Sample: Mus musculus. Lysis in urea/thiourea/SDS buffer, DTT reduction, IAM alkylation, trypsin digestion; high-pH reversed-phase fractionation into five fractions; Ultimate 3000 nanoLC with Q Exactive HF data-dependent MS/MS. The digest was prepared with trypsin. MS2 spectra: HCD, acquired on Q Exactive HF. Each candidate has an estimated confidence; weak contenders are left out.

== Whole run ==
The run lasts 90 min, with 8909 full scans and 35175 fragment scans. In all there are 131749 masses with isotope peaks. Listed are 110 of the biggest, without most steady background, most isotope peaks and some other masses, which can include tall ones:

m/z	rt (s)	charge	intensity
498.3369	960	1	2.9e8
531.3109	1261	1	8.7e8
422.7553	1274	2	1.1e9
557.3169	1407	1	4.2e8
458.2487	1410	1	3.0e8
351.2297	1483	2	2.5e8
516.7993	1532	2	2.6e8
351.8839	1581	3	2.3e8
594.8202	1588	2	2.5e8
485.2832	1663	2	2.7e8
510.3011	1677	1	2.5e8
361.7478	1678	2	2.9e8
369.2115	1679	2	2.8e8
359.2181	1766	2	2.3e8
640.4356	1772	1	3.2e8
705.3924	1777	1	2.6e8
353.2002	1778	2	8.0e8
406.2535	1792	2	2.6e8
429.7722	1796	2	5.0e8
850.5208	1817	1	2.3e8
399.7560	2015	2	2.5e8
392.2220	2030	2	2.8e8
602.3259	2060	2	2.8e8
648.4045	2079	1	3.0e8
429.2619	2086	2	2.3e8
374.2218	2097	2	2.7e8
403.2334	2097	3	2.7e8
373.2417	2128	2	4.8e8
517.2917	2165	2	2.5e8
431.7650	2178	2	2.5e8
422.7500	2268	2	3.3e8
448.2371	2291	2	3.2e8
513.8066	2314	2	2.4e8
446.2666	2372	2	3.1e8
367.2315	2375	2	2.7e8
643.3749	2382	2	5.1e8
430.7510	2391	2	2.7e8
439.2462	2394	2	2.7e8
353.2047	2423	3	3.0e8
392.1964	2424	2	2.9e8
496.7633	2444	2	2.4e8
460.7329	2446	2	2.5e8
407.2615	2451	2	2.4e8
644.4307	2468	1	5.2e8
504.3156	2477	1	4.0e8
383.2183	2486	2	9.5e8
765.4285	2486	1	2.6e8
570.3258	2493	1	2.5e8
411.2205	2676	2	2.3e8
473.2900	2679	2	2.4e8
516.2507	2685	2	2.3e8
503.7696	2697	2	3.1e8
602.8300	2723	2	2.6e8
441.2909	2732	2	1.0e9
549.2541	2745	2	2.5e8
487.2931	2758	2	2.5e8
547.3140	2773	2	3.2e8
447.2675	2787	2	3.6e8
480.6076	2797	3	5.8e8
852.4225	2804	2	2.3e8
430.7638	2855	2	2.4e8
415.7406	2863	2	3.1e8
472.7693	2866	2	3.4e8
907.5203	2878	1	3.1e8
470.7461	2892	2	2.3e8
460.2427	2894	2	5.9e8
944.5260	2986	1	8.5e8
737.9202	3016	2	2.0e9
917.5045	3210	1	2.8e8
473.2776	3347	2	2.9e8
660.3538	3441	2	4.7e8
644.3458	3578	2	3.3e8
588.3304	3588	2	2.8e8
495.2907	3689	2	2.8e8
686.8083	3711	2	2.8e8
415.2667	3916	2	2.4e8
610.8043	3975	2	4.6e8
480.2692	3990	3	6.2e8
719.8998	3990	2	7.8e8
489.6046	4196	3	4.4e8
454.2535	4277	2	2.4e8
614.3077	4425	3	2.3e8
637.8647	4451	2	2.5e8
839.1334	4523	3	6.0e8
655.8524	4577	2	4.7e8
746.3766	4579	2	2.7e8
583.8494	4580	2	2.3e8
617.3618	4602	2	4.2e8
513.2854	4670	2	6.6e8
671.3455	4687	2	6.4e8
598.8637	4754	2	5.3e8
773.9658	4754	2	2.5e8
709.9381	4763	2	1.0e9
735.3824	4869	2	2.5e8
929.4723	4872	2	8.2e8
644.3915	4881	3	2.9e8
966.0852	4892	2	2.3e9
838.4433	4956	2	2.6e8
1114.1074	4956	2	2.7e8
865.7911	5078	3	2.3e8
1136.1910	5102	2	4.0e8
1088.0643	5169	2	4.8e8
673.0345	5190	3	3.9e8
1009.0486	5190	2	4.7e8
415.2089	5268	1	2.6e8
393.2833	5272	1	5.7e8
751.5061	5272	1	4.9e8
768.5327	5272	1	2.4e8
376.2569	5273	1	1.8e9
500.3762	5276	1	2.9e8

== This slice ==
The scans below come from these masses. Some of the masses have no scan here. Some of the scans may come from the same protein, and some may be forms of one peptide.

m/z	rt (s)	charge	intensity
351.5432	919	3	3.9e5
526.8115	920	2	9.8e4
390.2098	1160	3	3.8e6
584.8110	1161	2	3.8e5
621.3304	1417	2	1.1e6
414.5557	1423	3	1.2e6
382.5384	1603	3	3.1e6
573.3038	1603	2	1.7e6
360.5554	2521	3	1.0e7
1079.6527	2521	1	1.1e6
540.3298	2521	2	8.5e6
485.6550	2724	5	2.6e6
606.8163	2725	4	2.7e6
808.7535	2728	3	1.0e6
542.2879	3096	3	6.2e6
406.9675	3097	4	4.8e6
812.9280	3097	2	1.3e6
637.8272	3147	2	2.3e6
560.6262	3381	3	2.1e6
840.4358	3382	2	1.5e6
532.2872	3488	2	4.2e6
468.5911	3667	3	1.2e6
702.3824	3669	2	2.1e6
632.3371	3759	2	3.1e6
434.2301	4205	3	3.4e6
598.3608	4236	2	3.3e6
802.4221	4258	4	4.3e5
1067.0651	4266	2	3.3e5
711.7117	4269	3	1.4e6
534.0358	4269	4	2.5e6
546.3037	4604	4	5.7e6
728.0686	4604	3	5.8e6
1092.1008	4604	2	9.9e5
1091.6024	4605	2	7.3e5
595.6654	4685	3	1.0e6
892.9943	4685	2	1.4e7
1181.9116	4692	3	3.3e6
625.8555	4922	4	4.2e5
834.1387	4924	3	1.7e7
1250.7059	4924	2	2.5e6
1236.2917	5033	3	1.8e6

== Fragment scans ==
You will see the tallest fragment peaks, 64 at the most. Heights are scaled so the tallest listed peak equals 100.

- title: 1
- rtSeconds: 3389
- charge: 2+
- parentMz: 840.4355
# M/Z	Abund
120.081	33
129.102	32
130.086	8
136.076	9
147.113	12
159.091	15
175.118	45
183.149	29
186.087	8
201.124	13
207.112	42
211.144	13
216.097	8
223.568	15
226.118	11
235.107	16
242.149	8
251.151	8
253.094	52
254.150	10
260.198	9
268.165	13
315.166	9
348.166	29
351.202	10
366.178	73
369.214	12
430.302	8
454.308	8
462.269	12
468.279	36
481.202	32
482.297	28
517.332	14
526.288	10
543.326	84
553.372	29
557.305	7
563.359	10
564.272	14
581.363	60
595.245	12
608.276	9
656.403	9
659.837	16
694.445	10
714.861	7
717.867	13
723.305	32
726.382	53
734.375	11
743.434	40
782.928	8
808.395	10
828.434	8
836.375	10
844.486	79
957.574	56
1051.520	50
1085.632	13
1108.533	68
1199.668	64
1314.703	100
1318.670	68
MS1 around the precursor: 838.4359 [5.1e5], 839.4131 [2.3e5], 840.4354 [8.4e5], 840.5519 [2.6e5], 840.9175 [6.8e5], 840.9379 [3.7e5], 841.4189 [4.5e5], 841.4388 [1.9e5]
Peptide: DIHDNQLTSLPSAIR - 99%
Protein: Leucine-rich repeat-containing protein 40 (Lrrc40, Q9CRC8)
Ion assignments: 175.118 y1; 543.326 y5; 656.403 y6; 743.434 y7; 844.486 y8; 957.574 y9; 1085.632 y10; 1199.668 y11; 1314.703 y12; 726.382 y13^2+; 782.928 y14^2+; 366.178 b3; 481.202 b4; 595.245 b5; 723.305 b6; 836.375 b7; 717.867 y13-NH3^2+; 348.166 b3-H2O; 201.124 a2; 808.395 a7; 183.149 internal LP-CO; 211.144 internal LP; 242.149 internal QL; 251.151 internal IH; 253.094 internal HD; 369.214 internal LPSA

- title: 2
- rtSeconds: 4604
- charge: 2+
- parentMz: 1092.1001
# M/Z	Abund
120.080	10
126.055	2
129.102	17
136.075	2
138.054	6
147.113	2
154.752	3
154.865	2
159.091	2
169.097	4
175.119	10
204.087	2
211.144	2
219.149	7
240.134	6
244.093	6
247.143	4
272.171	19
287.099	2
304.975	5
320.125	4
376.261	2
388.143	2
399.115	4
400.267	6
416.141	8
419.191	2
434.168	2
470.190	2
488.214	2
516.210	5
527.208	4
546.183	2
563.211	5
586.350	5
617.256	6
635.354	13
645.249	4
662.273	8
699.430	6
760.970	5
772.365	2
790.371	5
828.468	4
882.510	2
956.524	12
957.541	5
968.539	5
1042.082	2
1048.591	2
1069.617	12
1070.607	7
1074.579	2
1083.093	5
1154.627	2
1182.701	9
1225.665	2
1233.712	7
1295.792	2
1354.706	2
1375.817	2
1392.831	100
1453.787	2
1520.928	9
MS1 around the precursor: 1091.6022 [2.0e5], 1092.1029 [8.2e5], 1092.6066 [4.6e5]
Peptide: VFGDNEKPLLIQELWKPR with an M+1 precursor - 99%
Protein: Ras-associating and dilute domain-containing protein (Radil, Q69Z89)
Ion assignments: 175.119 y1; 272.171 y2; 400.267 y3; 586.350 y4; 699.430 y5; 828.468 y6; 956.524 y7; 1069.617 y8; 1182.701 y9; 1295.792 y10; 1392.831 y11; 1520.928 y12; 760.970 y12^2+; 882.510 y14^2+; 968.539 y16^2+; 1042.082 y17^2+; 247.143 b2; 419.191 b4; 662.273 b6; 790.371 b7; 1375.817 y11-NH3; 516.210 b5-NH3; 645.249 b6-NH3; 772.365 b7-H2O; 219.149 a2; 1083.093 p-NH3^2+; 211.144 internal PL; 244.093 internal NE; 287.099 internal GDN; 320.125 internal FGD; 416.141 internal GDNE; 434.168 internal FGDN; 120.080 immonium F; 159.091 immonium W

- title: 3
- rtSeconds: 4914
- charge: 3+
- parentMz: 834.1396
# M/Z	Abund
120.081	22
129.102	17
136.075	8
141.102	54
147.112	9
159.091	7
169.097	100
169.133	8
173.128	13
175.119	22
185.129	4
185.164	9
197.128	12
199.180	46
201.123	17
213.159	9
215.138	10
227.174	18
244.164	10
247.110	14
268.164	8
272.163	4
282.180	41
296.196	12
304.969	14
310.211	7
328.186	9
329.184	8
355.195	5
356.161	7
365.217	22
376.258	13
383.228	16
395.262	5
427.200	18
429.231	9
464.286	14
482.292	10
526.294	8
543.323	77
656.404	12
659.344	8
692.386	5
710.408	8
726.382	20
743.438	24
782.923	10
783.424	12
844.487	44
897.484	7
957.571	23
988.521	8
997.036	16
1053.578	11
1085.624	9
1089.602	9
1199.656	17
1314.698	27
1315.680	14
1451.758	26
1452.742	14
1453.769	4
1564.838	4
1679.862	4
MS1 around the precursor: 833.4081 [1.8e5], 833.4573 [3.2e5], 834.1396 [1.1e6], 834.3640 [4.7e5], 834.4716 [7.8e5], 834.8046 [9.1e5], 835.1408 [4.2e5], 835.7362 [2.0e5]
Against scan 1, this peptide measures about 820.54 Da heavier. Shared peaks include scan 1's y6, y7, y8, y9, y10, y12, y13^2+ and y14^2+.
Peptide: LLPALTVLDIHDNQLTSLPSAIR - 99%
Protein: Leucine-rich repeat-containing protein 40 (Lrrc40, Q9CRC8)
Ion assignments: 175.119 y1; 543.323 y5; 272.163 y5^2+; 656.404 y6; 743.438 y7; 844.487 y8; 957.571 y9; 1085.624 y10; 1314.698 y12; 1451.758 y13; 726.382 y13^2+; 1564.838 y14; 782.923 y14^2+; 1679.862 y15; 997.036 y18^2+; 1053.578 y19^2+; 227.174 b2; 395.262 b4; 526.294 y5-NH3; 988.521 y18-NH3^2+; 199.180 a2; 141.102 internal PA-CO; 169.097 internal PA; 173.128 internal TV-CO; 185.129 internal AL; 185.164 internal VL-CO; 197.128 internal LT-H2O; 201.123 internal TV; 213.159 internal VL; 215.138 internal LT; 282.180 internal LPA; 328.186 internal VLD; 383.228 internal PALT; 429.231 internal TVLD; 482.292 internal PALTV; 783.424 y14^2+ isotope

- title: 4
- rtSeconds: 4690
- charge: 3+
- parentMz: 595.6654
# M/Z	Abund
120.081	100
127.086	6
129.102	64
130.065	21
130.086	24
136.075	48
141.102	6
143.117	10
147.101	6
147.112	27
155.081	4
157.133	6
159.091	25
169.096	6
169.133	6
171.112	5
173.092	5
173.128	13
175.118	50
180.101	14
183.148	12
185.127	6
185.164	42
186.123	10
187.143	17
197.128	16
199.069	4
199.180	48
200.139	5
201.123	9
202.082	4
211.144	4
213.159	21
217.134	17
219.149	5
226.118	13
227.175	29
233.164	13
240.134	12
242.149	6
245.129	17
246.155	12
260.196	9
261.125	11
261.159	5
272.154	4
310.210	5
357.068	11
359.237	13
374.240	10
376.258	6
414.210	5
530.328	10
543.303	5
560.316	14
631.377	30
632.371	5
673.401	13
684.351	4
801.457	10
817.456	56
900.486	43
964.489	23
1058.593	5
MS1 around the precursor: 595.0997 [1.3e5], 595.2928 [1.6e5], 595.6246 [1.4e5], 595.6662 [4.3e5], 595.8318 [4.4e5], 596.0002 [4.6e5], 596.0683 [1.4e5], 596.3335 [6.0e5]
Peptide: VLLGSEQGSLQLWNIK - 99%
Protein: WD repeat domain 36 (Wdr36, Q3TAQ9)
Ion assignments: 147.112 y1; 260.196 y2; 374.240 y3; 560.316 y4; 673.401 y5; 801.457 y6; 1058.593 y9; 213.159 b2; 129.102 y1-H2O; 130.086 y1-NH3; 185.164 a2; 159.091 immonium W

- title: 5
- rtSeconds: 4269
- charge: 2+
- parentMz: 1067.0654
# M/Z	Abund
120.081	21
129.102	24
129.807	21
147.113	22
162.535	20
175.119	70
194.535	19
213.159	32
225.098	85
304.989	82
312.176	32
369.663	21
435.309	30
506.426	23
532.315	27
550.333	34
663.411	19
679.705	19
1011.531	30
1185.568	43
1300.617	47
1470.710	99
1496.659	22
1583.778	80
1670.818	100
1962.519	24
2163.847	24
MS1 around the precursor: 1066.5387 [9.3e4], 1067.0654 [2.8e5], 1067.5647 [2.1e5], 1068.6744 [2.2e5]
Peptide: VLIHSLGLDSSPNMMLLHR - 99%
Protein: WD repeat domain 36 (Wdr36, Q3TAQ9)
Ion assignments: 175.119 y1; 312.176 y2; 1011.531 y8; 1185.568 y10; 1300.617 y11; 1470.710 y13; 1583.778 y14; 1670.818 y15; 213.159 b2; 550.333 b5; 663.411 b6; 532.315 b5-H2O; 225.098 internal HS

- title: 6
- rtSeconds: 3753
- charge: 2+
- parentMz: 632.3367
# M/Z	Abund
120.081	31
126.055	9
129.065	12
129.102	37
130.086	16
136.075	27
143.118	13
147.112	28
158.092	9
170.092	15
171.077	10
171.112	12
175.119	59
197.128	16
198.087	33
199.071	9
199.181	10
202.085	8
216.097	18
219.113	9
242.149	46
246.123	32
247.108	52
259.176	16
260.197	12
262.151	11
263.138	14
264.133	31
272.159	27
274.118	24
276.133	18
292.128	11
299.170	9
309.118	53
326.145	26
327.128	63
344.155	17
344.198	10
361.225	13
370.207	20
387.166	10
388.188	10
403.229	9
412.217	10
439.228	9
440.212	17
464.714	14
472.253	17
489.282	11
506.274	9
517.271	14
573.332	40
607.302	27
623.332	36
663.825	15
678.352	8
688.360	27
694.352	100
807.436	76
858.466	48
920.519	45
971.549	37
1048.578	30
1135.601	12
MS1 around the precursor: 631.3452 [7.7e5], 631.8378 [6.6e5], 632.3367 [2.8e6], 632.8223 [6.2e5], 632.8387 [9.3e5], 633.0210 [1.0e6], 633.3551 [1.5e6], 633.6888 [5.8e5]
Peptide: QSQLLSTMLSR - 99%
Protein: Ras-associating and dilute domain-containing protein (Radil, Q69Z89)
Ion assignments: 175.119 y1; 262.151 y2; 506.274 y4; 694.352 y6; 807.436 y7; 920.519 y8; 1048.578 y9; 1135.601 y10; 216.097 b2; 344.155 b3; 158.092 y1-NH3; 198.087 b2-H2O; 199.071 b2-NH3; 326.145 b3-H2O; 327.128 b3-NH3; 439.228 b4-H2O; 440.212 b4-NH3; 623.332 p-H2O^2+

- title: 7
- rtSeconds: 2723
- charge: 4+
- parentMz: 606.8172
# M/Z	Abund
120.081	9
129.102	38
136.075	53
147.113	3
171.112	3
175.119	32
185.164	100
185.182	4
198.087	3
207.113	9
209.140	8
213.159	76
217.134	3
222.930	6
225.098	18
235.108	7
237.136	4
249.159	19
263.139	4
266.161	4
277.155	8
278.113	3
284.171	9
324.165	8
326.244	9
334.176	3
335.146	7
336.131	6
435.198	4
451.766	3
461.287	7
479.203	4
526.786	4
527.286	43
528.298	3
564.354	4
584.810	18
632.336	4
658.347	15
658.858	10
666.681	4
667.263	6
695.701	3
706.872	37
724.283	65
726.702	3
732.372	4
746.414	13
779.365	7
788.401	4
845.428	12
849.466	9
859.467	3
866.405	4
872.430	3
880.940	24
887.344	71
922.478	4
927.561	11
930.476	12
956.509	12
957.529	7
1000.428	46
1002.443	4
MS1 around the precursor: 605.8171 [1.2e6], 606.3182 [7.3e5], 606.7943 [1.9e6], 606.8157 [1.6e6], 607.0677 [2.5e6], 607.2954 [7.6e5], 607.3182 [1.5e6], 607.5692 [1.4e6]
Peptide: LVQSHVANYPFHERPPTYLR - 99%
Protein: Lipase maturation factor 2 (Lmf2, Q8C3X8)
Ion assignments: 175.119 y1; 746.414 y6; 451.766 y7^2+; 584.810 y9^2+; 658.347 y10^2+; 706.872 y11^2+; 788.401 y12^2+; 845.428 y13^2+; 880.940 y14^2+; 930.476 y15^2+; 213.159 b2; 849.466 b8; 632.336 y5-NH3; 872.430 y14-NH3^2+; 185.164 a2; 171.112 internal VA; 209.140 internal HV-CO; 225.098 internal SH; 237.136 internal HV; 249.159 internal YL-CO; 277.155 internal YL; 278.113 internal NY; 324.165 internal SHV; 120.081 immonium F; 136.075 immonium Y
Apparently also in the isolation window: LVIYGGMSGC[Carbamidomethyl]R (2+, m/z 606.79): 326.244 b3; 335.146 y2; 479.203 y4; 667.263 y6; 724.283 y7; 887.344 y8; 1000.428 y9

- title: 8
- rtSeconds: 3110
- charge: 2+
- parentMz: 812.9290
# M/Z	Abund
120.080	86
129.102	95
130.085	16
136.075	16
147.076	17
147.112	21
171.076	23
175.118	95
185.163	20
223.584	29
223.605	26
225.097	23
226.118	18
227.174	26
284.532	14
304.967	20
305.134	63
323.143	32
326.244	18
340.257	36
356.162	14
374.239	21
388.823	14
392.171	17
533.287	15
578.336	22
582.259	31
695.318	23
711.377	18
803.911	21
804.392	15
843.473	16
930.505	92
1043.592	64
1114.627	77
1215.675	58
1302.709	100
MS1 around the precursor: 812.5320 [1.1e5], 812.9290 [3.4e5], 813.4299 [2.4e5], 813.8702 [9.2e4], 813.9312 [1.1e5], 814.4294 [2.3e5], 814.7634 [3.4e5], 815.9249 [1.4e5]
Peptide: NAHSTAISGLTFLHR - 99%
Protein: WD repeat domain 36 (Wdr36, Q3TAQ9)
Ion assignments: 175.118 y1; 843.473 y7; 930.505 y8; 1043.592 y9; 1114.627 y10; 1215.675 y11; 1302.709 y12; 323.143 b3; 582.259 b6; 711.377 y13-H2O^2+; 305.134 b3-H2O; 803.911 p-H2O^2+; 225.097 internal HS; 120.080 immonium F

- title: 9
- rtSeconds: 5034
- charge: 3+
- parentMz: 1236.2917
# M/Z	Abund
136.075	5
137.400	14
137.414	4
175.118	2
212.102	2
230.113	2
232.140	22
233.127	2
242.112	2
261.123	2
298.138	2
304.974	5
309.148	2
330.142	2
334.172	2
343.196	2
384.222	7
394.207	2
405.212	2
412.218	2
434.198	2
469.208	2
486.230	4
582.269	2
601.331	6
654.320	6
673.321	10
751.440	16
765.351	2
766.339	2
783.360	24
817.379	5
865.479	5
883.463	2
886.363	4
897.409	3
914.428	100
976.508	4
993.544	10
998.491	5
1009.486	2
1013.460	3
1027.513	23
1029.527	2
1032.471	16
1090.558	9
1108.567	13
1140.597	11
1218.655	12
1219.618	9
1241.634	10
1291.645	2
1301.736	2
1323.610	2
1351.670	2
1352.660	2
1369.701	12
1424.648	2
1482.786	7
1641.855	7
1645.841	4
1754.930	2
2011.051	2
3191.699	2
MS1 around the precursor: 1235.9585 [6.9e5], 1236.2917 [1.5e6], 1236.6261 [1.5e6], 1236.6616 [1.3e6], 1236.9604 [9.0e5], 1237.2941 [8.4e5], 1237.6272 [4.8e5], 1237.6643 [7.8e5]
Peptide: GPSGLGMGLIDGMHTPLGAQGLYIQTLLPGSPAASDGR with an M+1 precursor - 90%
Protein: Ras-associating and dilute domain-containing protein (Radil, Q69Z89)
Ion assignments: 175.118 y1; 232.140 y2; 434.198 y4; 673.321 y7; 817.379 y9; 914.428 y10; 1027.513 y11; 1140.597 y12; 1241.634 y13; 1369.701 y14; 1482.786 y15; 1645.841 y16; 242.112 b3; 412.218 b5; 883.463 b10; 998.491 b11; 1323.610 b14; 1424.648 b15; 330.142 y3-NH3; 897.409 y10-NH3; 1352.660 y14-NH3; 394.207 b5-H2O; 582.269 b7-H2O; 384.222 a5; 212.102 internal QT-H2O; 230.113 internal QT; 334.172 internal GLY; 343.196 internal IQT; 405.212 internal YIQ; 136.075 immonium Y

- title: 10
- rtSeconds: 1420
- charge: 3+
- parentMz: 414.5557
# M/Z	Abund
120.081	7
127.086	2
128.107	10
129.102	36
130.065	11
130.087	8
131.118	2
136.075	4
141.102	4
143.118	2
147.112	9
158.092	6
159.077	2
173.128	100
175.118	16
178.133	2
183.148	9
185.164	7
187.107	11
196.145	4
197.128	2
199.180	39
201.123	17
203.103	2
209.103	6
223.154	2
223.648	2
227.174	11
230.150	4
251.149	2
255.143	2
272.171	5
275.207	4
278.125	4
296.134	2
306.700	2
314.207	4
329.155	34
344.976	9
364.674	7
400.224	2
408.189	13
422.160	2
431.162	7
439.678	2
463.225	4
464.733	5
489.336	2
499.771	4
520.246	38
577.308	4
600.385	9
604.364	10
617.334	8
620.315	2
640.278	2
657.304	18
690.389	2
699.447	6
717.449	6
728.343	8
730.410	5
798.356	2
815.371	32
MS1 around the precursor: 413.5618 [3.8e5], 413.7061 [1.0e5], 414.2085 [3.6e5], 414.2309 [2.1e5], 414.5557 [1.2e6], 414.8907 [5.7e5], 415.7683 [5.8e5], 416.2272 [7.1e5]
Peptide: SILISAHGNSSR - 99%
Protein: Bisphosphoglycerate mutase (Bpgm, P15327)
Ion assignments: 175.118 y1; 463.225 y4; 520.246 y5; 657.304 y6; 329.155 y6^2+; 728.343 y7; 364.674 y7^2+; 815.371 y8; 408.189 y8^2+; 464.733 y9^2+; 201.123 b2; 314.207 b3; 158.092 y1-NH3; 640.278 y6-NH3; 173.128 a2; 159.077 internal SA; 199.180 internal IL-CO; 209.103 internal AH; 227.174 internal IL; 278.125 internal SAH-H2O; 296.134 internal SAH

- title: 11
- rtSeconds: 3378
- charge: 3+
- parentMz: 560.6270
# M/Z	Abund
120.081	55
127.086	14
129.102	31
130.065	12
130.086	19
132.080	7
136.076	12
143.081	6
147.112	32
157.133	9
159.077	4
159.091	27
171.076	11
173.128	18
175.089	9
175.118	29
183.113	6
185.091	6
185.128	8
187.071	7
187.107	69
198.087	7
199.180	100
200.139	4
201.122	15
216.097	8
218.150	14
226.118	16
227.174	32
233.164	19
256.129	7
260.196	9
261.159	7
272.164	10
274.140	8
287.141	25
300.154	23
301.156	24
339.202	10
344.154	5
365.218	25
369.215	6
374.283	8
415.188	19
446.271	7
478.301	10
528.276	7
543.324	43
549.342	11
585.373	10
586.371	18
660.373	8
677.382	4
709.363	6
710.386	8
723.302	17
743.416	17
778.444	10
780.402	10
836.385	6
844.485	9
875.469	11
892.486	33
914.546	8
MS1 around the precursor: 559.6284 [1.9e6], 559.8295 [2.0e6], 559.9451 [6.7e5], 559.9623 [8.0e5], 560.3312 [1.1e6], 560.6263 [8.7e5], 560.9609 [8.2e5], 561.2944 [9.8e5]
The same neutral mass as scan 1, at another charge and at about the same time. Recurring here: scan 1's b6, b7, y1, y5 and y8.
Peptide: DIHDNQLTSLPSAIR - 80%; none of these - 20%
Protein: Leucine-rich repeat-containing protein 40 (Lrrc40, Q9CRC8), if the peptide is right
Ion assignments: 175.118 y1; 446.271 y4; 543.324 y5; 272.164 y5^2+; 844.485 y8; 723.302 b6; 836.385 b7; 201.122 a2

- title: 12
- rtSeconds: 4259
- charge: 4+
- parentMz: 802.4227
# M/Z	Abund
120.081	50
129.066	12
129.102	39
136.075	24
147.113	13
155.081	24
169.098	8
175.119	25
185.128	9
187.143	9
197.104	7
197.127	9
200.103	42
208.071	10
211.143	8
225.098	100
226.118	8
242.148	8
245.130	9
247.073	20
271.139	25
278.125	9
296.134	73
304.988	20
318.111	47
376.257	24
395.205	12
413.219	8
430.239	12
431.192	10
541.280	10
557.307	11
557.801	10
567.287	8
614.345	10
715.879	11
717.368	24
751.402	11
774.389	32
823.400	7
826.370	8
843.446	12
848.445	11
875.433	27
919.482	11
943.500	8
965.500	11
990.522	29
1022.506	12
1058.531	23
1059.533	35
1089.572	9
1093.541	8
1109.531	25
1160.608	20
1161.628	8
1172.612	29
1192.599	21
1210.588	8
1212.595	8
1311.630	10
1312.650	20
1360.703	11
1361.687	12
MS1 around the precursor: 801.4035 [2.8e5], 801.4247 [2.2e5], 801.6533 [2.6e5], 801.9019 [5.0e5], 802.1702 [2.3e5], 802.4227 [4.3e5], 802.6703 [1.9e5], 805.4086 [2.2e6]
Peptide: GAAAQGQTHTVAVQAQALAAQAAVAAHAVQTHR with an M+2 precursor - 98%
Protein: Phosphatidylinositol 4-kinase type 2-alpha (Pi4k2a, Q2TBE6)
Ion assignments: 175.119 y1; 413.219 y3; 541.280 y4; 848.445 y7; 919.482 y8; 990.522 y9; 1089.572 y10; 1160.608 y11; 715.879 y14^2+; 751.402 y15^2+; 129.066 b2; 200.103 b3; 271.139 b4; 1022.506 b11; 1093.541 b12; 1192.599 b13; 1058.531 b23^2+; 843.446 b18-H2O^2+; 242.148 internal AAV

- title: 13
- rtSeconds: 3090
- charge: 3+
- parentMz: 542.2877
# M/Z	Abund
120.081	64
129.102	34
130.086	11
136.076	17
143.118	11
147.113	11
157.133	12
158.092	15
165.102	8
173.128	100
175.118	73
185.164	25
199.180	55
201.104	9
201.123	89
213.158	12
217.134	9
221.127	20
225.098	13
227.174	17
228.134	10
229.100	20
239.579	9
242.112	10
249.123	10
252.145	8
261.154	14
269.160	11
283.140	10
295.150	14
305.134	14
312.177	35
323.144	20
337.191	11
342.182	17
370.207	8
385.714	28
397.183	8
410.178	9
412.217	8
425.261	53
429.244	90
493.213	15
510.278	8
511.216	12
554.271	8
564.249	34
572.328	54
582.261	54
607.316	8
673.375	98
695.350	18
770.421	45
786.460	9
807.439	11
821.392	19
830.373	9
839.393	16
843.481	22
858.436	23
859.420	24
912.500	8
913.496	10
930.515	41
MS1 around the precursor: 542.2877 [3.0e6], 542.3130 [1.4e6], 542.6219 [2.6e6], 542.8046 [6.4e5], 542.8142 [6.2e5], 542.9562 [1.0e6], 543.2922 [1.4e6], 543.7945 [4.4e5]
The same neutral mass as scan 8, in a different charge state and at about the same time. The peaks in common include scan 8's b3, b6, y1, y7 and y8.
Peptide: NAHSTAISGLTFLHR - 99%
Protein: WD repeat domain 36 (Wdr36, Q3TAQ9)
Ion assignments: 175.118 y1; 312.177 y2; 425.261 y3; 572.328 y4; 673.375 y5; 337.191 y5^2+; 786.460 y6; 843.481 y7; 930.515 y8; 323.144 b3; 410.178 b4; 582.261 b6; 695.350 b7; 839.393 b9; 912.500 y8-H2O; 305.134 b3-H2O; 493.213 b5-H2O; 564.249 b6-H2O; 821.392 b9-H2O; 158.092 a2; 295.150 a3; 173.128 internal IS-CO; 201.123 internal IS; 221.127 internal TF-CO; 225.098 internal HS; 249.123 internal TF; 397.183 internal AHST; 120.081 immonium F

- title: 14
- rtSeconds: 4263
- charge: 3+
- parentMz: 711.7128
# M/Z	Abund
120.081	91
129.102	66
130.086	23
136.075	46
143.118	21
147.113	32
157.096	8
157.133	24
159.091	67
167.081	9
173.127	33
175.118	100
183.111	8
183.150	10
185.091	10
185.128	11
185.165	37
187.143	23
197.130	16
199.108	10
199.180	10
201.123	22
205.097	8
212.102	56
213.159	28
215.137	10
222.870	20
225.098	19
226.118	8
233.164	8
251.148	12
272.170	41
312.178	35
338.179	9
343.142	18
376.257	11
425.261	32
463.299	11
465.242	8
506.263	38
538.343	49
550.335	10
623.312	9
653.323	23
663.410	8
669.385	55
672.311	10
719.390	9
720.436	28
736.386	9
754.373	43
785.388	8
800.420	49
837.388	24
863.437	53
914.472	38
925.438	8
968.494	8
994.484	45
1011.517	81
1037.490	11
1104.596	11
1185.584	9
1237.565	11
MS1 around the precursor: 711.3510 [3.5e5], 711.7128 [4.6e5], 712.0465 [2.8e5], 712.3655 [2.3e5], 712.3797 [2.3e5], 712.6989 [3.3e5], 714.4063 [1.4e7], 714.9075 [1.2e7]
The same neutral mass as scan 5, at another charge and at about the same time. Shared peaks include scan 5's b2, b5, b6, y1, y2, y8 and y10.
Peptide: VLIHSLGLDSSPNMMLLHR - 99%
Protein: WD repeat domain 36 (Wdr36, Q3TAQ9)
Ion assignments: 175.118 y1; 312.178 y2; 425.261 y3; 538.343 y4; 669.385 y5; 800.420 y6; 914.472 y7; 1011.517 y8; 506.263 y8^2+; 1185.584 y10; 213.159 b2; 463.299 b4; 550.335 b5; 663.410 b6; 720.436 b7; 994.484 y8-NH3; 1104.596 b11-H2O; 185.165 a2; 157.096 internal SP-CO; 167.081 internal SP-H2O; 173.127 internal SL-CO; 183.111 internal SL-H2O; 185.091 internal SP; 201.123 internal SL; 212.102 internal PN; 225.098 internal HS; 251.148 internal IH; 338.179 internal IHS; 343.142 internal PNM

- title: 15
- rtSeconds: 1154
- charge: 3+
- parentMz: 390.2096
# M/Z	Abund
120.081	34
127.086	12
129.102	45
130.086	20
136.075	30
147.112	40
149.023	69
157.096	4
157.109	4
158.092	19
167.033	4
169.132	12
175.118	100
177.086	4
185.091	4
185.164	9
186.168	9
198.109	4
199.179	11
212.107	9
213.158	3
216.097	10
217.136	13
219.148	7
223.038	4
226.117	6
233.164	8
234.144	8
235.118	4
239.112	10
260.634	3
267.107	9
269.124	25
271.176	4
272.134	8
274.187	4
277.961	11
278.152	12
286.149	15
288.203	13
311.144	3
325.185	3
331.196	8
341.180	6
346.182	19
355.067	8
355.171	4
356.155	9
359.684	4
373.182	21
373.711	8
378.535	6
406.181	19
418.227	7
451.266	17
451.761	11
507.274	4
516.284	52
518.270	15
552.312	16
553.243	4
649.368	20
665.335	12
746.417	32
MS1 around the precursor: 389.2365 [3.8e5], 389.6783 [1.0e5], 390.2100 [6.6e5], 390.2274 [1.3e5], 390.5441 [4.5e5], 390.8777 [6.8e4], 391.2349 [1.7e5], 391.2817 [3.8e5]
Compared with scan 7, this peptide measures about 1255.63 Da lighter. Recurring here: that scan's y1, y6 and y7^2+.
Peptide: HERPPTYLR - 99%
Protein: Lipase maturation factor 2 (Lmf2, Q8C3X8)
Ion assignments: 175.118 y1; 288.203 y2; 451.266 y3; 552.312 y4; 649.368 y5; 325.185 y5^2+; 746.417 y6; 373.711 y6^2+; 451.761 y7^2+; 516.284 y8^2+; 267.107 b2; 212.107 b3^2+; 260.634 b4^2+; 359.684 b6^2+; 157.109 y1-H2O; 158.092 y1-NH3; 271.176 y2-NH3; 507.274 y8-H2O^2+; 406.181 b3-NH3; 239.112 a2; 286.149 internal ER; 136.075 immonium Y

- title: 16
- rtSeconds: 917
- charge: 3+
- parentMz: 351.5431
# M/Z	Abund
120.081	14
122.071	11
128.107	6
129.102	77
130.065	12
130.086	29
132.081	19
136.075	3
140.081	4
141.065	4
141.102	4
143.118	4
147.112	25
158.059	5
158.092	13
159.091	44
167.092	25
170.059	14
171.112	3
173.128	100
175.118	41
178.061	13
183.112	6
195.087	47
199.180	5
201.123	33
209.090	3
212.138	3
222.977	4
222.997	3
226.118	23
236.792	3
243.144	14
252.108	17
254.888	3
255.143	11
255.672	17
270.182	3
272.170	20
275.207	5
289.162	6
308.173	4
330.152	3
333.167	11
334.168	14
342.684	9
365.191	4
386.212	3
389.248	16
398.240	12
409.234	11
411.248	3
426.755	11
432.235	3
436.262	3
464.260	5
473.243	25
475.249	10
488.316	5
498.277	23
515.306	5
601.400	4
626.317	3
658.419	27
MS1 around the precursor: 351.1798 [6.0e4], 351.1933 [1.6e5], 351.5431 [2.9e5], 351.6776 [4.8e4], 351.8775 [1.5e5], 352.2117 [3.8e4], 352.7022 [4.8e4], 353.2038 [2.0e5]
Peptide: SLGHGLVNKK - 99%
Protein: WD repeat domain 36 (Wdr36, Q3TAQ9)
Ion assignments: 147.112 y1; 275.207 y2; 389.248 y3; 488.316 y4; 601.400 y5; 658.419 y6; 398.240 y7^2+; 426.755 y8^2+; 201.123 b2; 129.102 y1-H2O; 130.086 y1-NH3; 183.112 b2-H2O; 173.128 a2; 252.108 internal GHG; 270.182 internal GLV; 308.173 internal LGH; 365.191 internal LGHG

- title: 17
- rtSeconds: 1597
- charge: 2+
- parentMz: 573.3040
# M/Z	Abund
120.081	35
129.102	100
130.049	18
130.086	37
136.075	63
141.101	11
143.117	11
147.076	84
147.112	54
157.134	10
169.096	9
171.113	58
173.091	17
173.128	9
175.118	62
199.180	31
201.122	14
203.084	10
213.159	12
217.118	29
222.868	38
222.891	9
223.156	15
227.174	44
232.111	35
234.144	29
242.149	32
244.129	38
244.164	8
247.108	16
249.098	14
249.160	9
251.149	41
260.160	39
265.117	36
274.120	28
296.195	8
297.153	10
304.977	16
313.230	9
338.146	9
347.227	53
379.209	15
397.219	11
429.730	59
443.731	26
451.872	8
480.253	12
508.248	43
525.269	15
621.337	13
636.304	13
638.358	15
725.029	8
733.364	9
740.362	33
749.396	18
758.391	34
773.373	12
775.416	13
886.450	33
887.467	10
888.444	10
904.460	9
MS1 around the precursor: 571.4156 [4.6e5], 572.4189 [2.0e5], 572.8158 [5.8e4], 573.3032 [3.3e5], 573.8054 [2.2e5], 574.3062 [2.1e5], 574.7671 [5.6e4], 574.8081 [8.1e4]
Peptide: LGAEHLQHLQ - 99%
Protein: Leucine-rich repeat-containing protein 40 (Lrrc40, Q9CRC8)
Ion assignments: 147.076 y1; 260.160 y2; 397.219 y3; 525.269 y4; 638.358 y5; 775.416 y6; 904.460 y7; 171.113 b2; 242.149 b3; 508.248 b5; 621.337 b6; 749.396 b7; 886.450 b8; 443.731 b8^2+; 130.049 y1-NH3; 379.209 y3-H2O; 758.391 y6-NH3; 143.117 a2; 480.253 a5; 338.146 internal AEH

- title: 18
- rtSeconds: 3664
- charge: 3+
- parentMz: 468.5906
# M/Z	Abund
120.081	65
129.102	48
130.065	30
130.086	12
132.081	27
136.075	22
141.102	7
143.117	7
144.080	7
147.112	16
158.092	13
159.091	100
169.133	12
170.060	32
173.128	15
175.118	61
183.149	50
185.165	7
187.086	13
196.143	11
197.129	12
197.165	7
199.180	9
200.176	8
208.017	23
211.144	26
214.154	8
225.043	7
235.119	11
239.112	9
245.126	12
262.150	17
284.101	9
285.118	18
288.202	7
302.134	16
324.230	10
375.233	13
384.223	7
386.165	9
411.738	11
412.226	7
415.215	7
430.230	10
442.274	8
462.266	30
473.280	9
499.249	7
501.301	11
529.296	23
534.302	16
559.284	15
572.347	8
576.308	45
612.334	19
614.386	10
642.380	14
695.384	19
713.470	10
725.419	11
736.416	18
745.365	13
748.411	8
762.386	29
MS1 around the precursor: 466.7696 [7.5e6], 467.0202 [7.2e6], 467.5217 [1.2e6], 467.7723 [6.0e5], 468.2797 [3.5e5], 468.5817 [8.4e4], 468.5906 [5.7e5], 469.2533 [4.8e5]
Peptide: KVSDVIWNSLSR - 99%
Protein: Menin (Men1, O88559)
Ion assignments: 175.118 y1; 262.150 y2; 375.233 y3; 462.266 y4; 576.308 y5; 762.386 y6; 430.230 b4; 529.296 b5; 642.380 b6; 158.092 y1-NH3; 245.126 y2-NH3; 559.284 y5-NH3; 745.365 y6-NH3; 211.144 b2-NH3; 200.176 a2; 501.301 a5; 614.386 a6; 302.134 internal VSD; 415.215 internal SDVI; 159.091 immonium W

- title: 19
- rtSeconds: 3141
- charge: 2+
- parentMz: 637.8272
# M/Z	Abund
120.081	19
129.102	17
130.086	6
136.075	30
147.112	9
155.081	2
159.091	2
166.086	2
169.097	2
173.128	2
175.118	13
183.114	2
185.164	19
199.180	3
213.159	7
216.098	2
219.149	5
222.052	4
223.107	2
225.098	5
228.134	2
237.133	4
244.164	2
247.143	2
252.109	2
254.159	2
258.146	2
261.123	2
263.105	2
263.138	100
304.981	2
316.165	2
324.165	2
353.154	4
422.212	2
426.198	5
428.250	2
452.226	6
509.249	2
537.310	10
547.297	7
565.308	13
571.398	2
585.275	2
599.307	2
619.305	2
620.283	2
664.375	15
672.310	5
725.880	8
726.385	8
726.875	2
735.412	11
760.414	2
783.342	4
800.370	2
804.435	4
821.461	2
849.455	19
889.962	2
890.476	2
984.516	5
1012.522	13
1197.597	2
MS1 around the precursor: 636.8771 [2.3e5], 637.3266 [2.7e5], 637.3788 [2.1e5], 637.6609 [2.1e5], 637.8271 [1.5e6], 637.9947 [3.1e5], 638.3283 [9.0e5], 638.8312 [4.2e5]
Peptide: LVQSHVANYPF - 99%
Protein: Lipase maturation factor 2 (Lmf2, Q8C3X8)
Ion assignments: 166.086 y1; 263.138 y2; 426.198 y3; 213.159 b2; 428.250 b4; 565.308 b5; 664.375 b6; 735.412 b7; 849.455 b8; 1012.522 b9; 547.297 b5-H2O; 185.164 a2; 537.310 a5; 821.461 a8; 216.098 internal QS; 225.098 internal SH; 228.134 internal VQ; 237.133 internal HV; 261.123 internal YP; 324.165 internal SHV; 353.154 internal QSH; 422.212 internal HVAN; 452.226 internal VQSH; 120.081 immonium F; 136.075 immonium Y

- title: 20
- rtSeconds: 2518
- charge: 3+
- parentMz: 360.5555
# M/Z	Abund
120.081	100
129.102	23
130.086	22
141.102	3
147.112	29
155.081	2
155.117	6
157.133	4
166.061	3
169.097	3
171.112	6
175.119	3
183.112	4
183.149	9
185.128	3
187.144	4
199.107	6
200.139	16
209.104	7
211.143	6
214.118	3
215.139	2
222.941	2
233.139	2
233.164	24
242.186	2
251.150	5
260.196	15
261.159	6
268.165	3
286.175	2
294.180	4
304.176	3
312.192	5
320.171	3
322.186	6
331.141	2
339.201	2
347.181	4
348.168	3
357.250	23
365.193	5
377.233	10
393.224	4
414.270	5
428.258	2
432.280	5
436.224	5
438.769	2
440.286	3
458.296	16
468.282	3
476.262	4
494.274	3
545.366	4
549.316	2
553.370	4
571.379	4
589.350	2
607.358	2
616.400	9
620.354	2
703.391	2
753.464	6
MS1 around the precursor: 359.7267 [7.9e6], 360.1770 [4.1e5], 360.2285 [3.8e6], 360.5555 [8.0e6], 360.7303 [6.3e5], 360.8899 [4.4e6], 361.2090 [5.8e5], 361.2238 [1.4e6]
Peptide: VNIHAIATLK - 99%
Protein: Leucine-rich repeat-containing protein 40 (Lrrc40, Q9CRC8)
Ion assignments: 147.112 y1; 260.196 y2; 432.280 y4; 545.366 y5; 616.400 y6; 753.464 y7; 377.233 y7^2+; 214.118 b2; 129.102 y1-H2O; 130.086 y1-NH3; 242.186 y2-H2O; 414.270 y4-H2O; 268.165 internal IAT-H2O; 286.175 internal IAT; 322.186 internal IHA; 365.193 internal NIH; 393.224 internal HAIA

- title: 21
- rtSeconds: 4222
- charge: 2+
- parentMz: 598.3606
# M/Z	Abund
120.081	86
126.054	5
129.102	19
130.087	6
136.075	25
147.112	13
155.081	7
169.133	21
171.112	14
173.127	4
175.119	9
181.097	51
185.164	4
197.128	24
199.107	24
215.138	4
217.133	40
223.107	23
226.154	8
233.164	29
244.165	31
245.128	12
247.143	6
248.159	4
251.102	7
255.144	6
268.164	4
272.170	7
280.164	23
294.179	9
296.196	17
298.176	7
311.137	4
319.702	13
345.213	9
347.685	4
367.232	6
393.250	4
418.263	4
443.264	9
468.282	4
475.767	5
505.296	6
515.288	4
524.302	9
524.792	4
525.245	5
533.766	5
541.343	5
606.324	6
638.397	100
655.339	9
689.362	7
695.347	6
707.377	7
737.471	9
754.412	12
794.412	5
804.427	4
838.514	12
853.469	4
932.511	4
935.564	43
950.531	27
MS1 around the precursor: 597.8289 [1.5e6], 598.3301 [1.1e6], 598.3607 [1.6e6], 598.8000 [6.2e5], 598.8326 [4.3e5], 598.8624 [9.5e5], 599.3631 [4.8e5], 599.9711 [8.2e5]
Peptide: FIPTVPGLVPR - 99%
Protein: WD repeat domain 36 (Wdr36, Q3TAQ9)
Ion assignments: 175.119 y1; 272.170 y2; 541.343 y5; 638.397 y6; 319.702 y6^2+; 737.471 y7; 838.514 y8; 935.564 y9; 468.282 y9^2+; 255.144 y2-NH3; 233.164 a2; 268.164 internal PGL; 280.164 internal PTV-H2O; 298.176 internal PTV; 367.232 internal VPGL; 120.081 immonium F

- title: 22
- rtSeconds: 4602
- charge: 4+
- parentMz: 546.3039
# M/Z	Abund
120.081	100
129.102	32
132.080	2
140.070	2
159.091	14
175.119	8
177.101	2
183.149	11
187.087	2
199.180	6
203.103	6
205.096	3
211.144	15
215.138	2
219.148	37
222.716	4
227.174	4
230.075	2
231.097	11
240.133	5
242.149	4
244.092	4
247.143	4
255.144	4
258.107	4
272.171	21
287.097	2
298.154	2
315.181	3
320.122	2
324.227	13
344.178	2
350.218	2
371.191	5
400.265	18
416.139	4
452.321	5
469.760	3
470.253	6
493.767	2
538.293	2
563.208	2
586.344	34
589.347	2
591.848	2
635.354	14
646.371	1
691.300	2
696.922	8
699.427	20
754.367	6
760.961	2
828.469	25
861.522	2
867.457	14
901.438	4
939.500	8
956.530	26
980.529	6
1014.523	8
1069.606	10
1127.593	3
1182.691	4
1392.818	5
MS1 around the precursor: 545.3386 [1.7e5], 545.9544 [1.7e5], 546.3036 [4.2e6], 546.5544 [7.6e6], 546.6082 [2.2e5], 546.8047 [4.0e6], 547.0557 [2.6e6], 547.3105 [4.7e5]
Peptide: VFGDNEKPLLIQELWKPR - 99%
Protein: Ras-associating and dilute domain-containing protein (Radil, Q69Z89)
Ion assignments: 175.119 y1; 272.171 y2; 400.265 y3; 586.344 y4; 699.427 y5; 350.218 y5^2+; 828.469 y6; 956.530 y7; 1069.606 y8; 1182.691 y9; 591.848 y9^2+; 1392.818 y11; 696.922 y11^2+; 760.961 y12^2+; 247.143 b2; 255.144 y2-NH3; 939.500 y7-NH3; 469.760 y7-H2O^2+; 470.253 y7-NH3^2+; 219.148 a2; 177.101 internal FG-CO; 183.149 internal PL-CO; 199.180 internal LL-CO; 205.096 internal FG; 211.144 internal PL; 227.174 internal LL; 230.075 internal DN; 242.149 internal IQ; 244.092 internal NE; 258.107 internal QE; 287.097 internal GDN; 315.181 internal WK; 320.122 internal FGD; 324.227 internal PLL; 371.191 internal IQE; 416.139 internal GDNE; 452.321 internal KPLL; 120.081 immonium F; 159.091 immonium W

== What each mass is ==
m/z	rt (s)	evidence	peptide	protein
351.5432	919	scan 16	SLGHGLVNKK	Wdr36
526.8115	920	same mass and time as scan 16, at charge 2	SLGHGLVNKK	Wdr36
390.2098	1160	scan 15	HERPPTYLR	Lmf2
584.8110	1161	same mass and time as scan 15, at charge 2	HERPPTYLR	Lmf2
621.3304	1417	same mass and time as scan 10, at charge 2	SILISAHGNSSR	Bpgm
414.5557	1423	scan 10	SILISAHGNSSR	Bpgm
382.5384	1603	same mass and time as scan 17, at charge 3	LGAEHLQHLQ	Lrrc40
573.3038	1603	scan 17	LGAEHLQHLQ	Lrrc40
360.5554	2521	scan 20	VNIHAIATLK	Lrrc40
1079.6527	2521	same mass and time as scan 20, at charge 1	VNIHAIATLK	Lrrc40
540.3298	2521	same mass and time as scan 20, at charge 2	VNIHAIATLK	Lrrc40
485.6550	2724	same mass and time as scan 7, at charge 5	LVQSHVANYPFHERPPTYLR	Lmf2
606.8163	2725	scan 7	LVQSHVANYPFHERPPTYLR	Lmf2
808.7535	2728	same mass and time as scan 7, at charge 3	LVQSHVANYPFHERPPTYLR	Lmf2
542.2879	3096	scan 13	NAHSTAISGLTFLHR	Wdr36
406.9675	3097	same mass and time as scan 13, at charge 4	NAHSTAISGLTFLHR	Wdr36
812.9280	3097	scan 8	NAHSTAISGLTFLHR	Wdr36
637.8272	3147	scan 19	LVQSHVANYPF	Lmf2
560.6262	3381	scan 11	DIHDNQLTSLPSAIR (uncertain)	Lrrc40, if the peptide is right
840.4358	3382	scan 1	DIHDNQLTSLPSAIR	Lrrc40
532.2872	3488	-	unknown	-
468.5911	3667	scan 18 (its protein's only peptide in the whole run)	KVSDVIWNSLSR	Men1 (rests on one peptide)
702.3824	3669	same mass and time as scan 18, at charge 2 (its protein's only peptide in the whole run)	KVSDVIWNSLSR	Men1 (rests on one peptide)
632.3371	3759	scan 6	QSQLLSTMLSR	Radil
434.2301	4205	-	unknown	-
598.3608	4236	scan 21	FIPTVPGLVPR	Wdr36
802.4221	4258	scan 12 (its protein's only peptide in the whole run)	GAAAQGQTHTVAVQAQALAAQAAVAAHAVQTHR with an M+2 precursor	Pi4k2a (rests on one peptide)
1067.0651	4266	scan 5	VLIHSLGLDSSPNMMLLHR	Wdr36
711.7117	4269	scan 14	VLIHSLGLDSSPNMMLLHR	Wdr36
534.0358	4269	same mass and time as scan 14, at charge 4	VLIHSLGLDSSPNMMLLHR	Wdr36
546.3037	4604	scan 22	VFGDNEKPLLIQELWKPR	Radil
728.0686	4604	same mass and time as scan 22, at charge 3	VFGDNEKPLLIQELWKPR	Radil
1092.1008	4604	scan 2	VFGDNEKPLLIQELWKPR with an M+1 precursor	Radil
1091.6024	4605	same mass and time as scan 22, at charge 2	VFGDNEKPLLIQELWKPR	Radil
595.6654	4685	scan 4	VLLGSEQGSLQLWNIK	Wdr36
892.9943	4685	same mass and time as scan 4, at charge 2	VLLGSEQGSLQLWNIK	Wdr36
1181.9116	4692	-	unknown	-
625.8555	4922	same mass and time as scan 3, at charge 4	LLPALTVLDIHDNQLTSLPSAIR	Lrrc40
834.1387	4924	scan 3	LLPALTVLDIHDNQLTSLPSAIR	Lrrc40
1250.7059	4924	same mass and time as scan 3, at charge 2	LLPALTVLDIHDNQLTSLPSAIR	Lrrc40
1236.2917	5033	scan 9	GPSGLGMGLIDGMHTPLGAQGLYIQTLLPGSPAASDGR with an M+1 precursor	Radil

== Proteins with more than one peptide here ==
- Scans 1, 3, 17 and 20: 4 peptides of Leucine-rich repeat-containing protein 40 (Lrrc40, Q9CRC8). These scans cover residues 103-125, 280-289 and 393-402 of its 602 residues. Scan 11 may belong here too.
- Scans 2, 6, 9 and 22: 3 peptides of Ras-associating and dilute domain-containing protein (Radil, Q69Z89). These scans cover residues 49-59, 162-179 and 1006-1043 of its 1099 residues.
- Scans 4, 5, 8, 13, 14, 16 and 21: 5 peptides of WD repeat domain 36 (Wdr36, Q3TAQ9). These scans cover residues 167-182, 277-291, 364-373, 520-538 and 738-748 of its 899 residues.
- Scans 7, 15 and 19: 3 peptides of Lipase maturation factor 2 (Lmf2, Q8C3X8). These scans cover residues 538-557 of its 702 residues.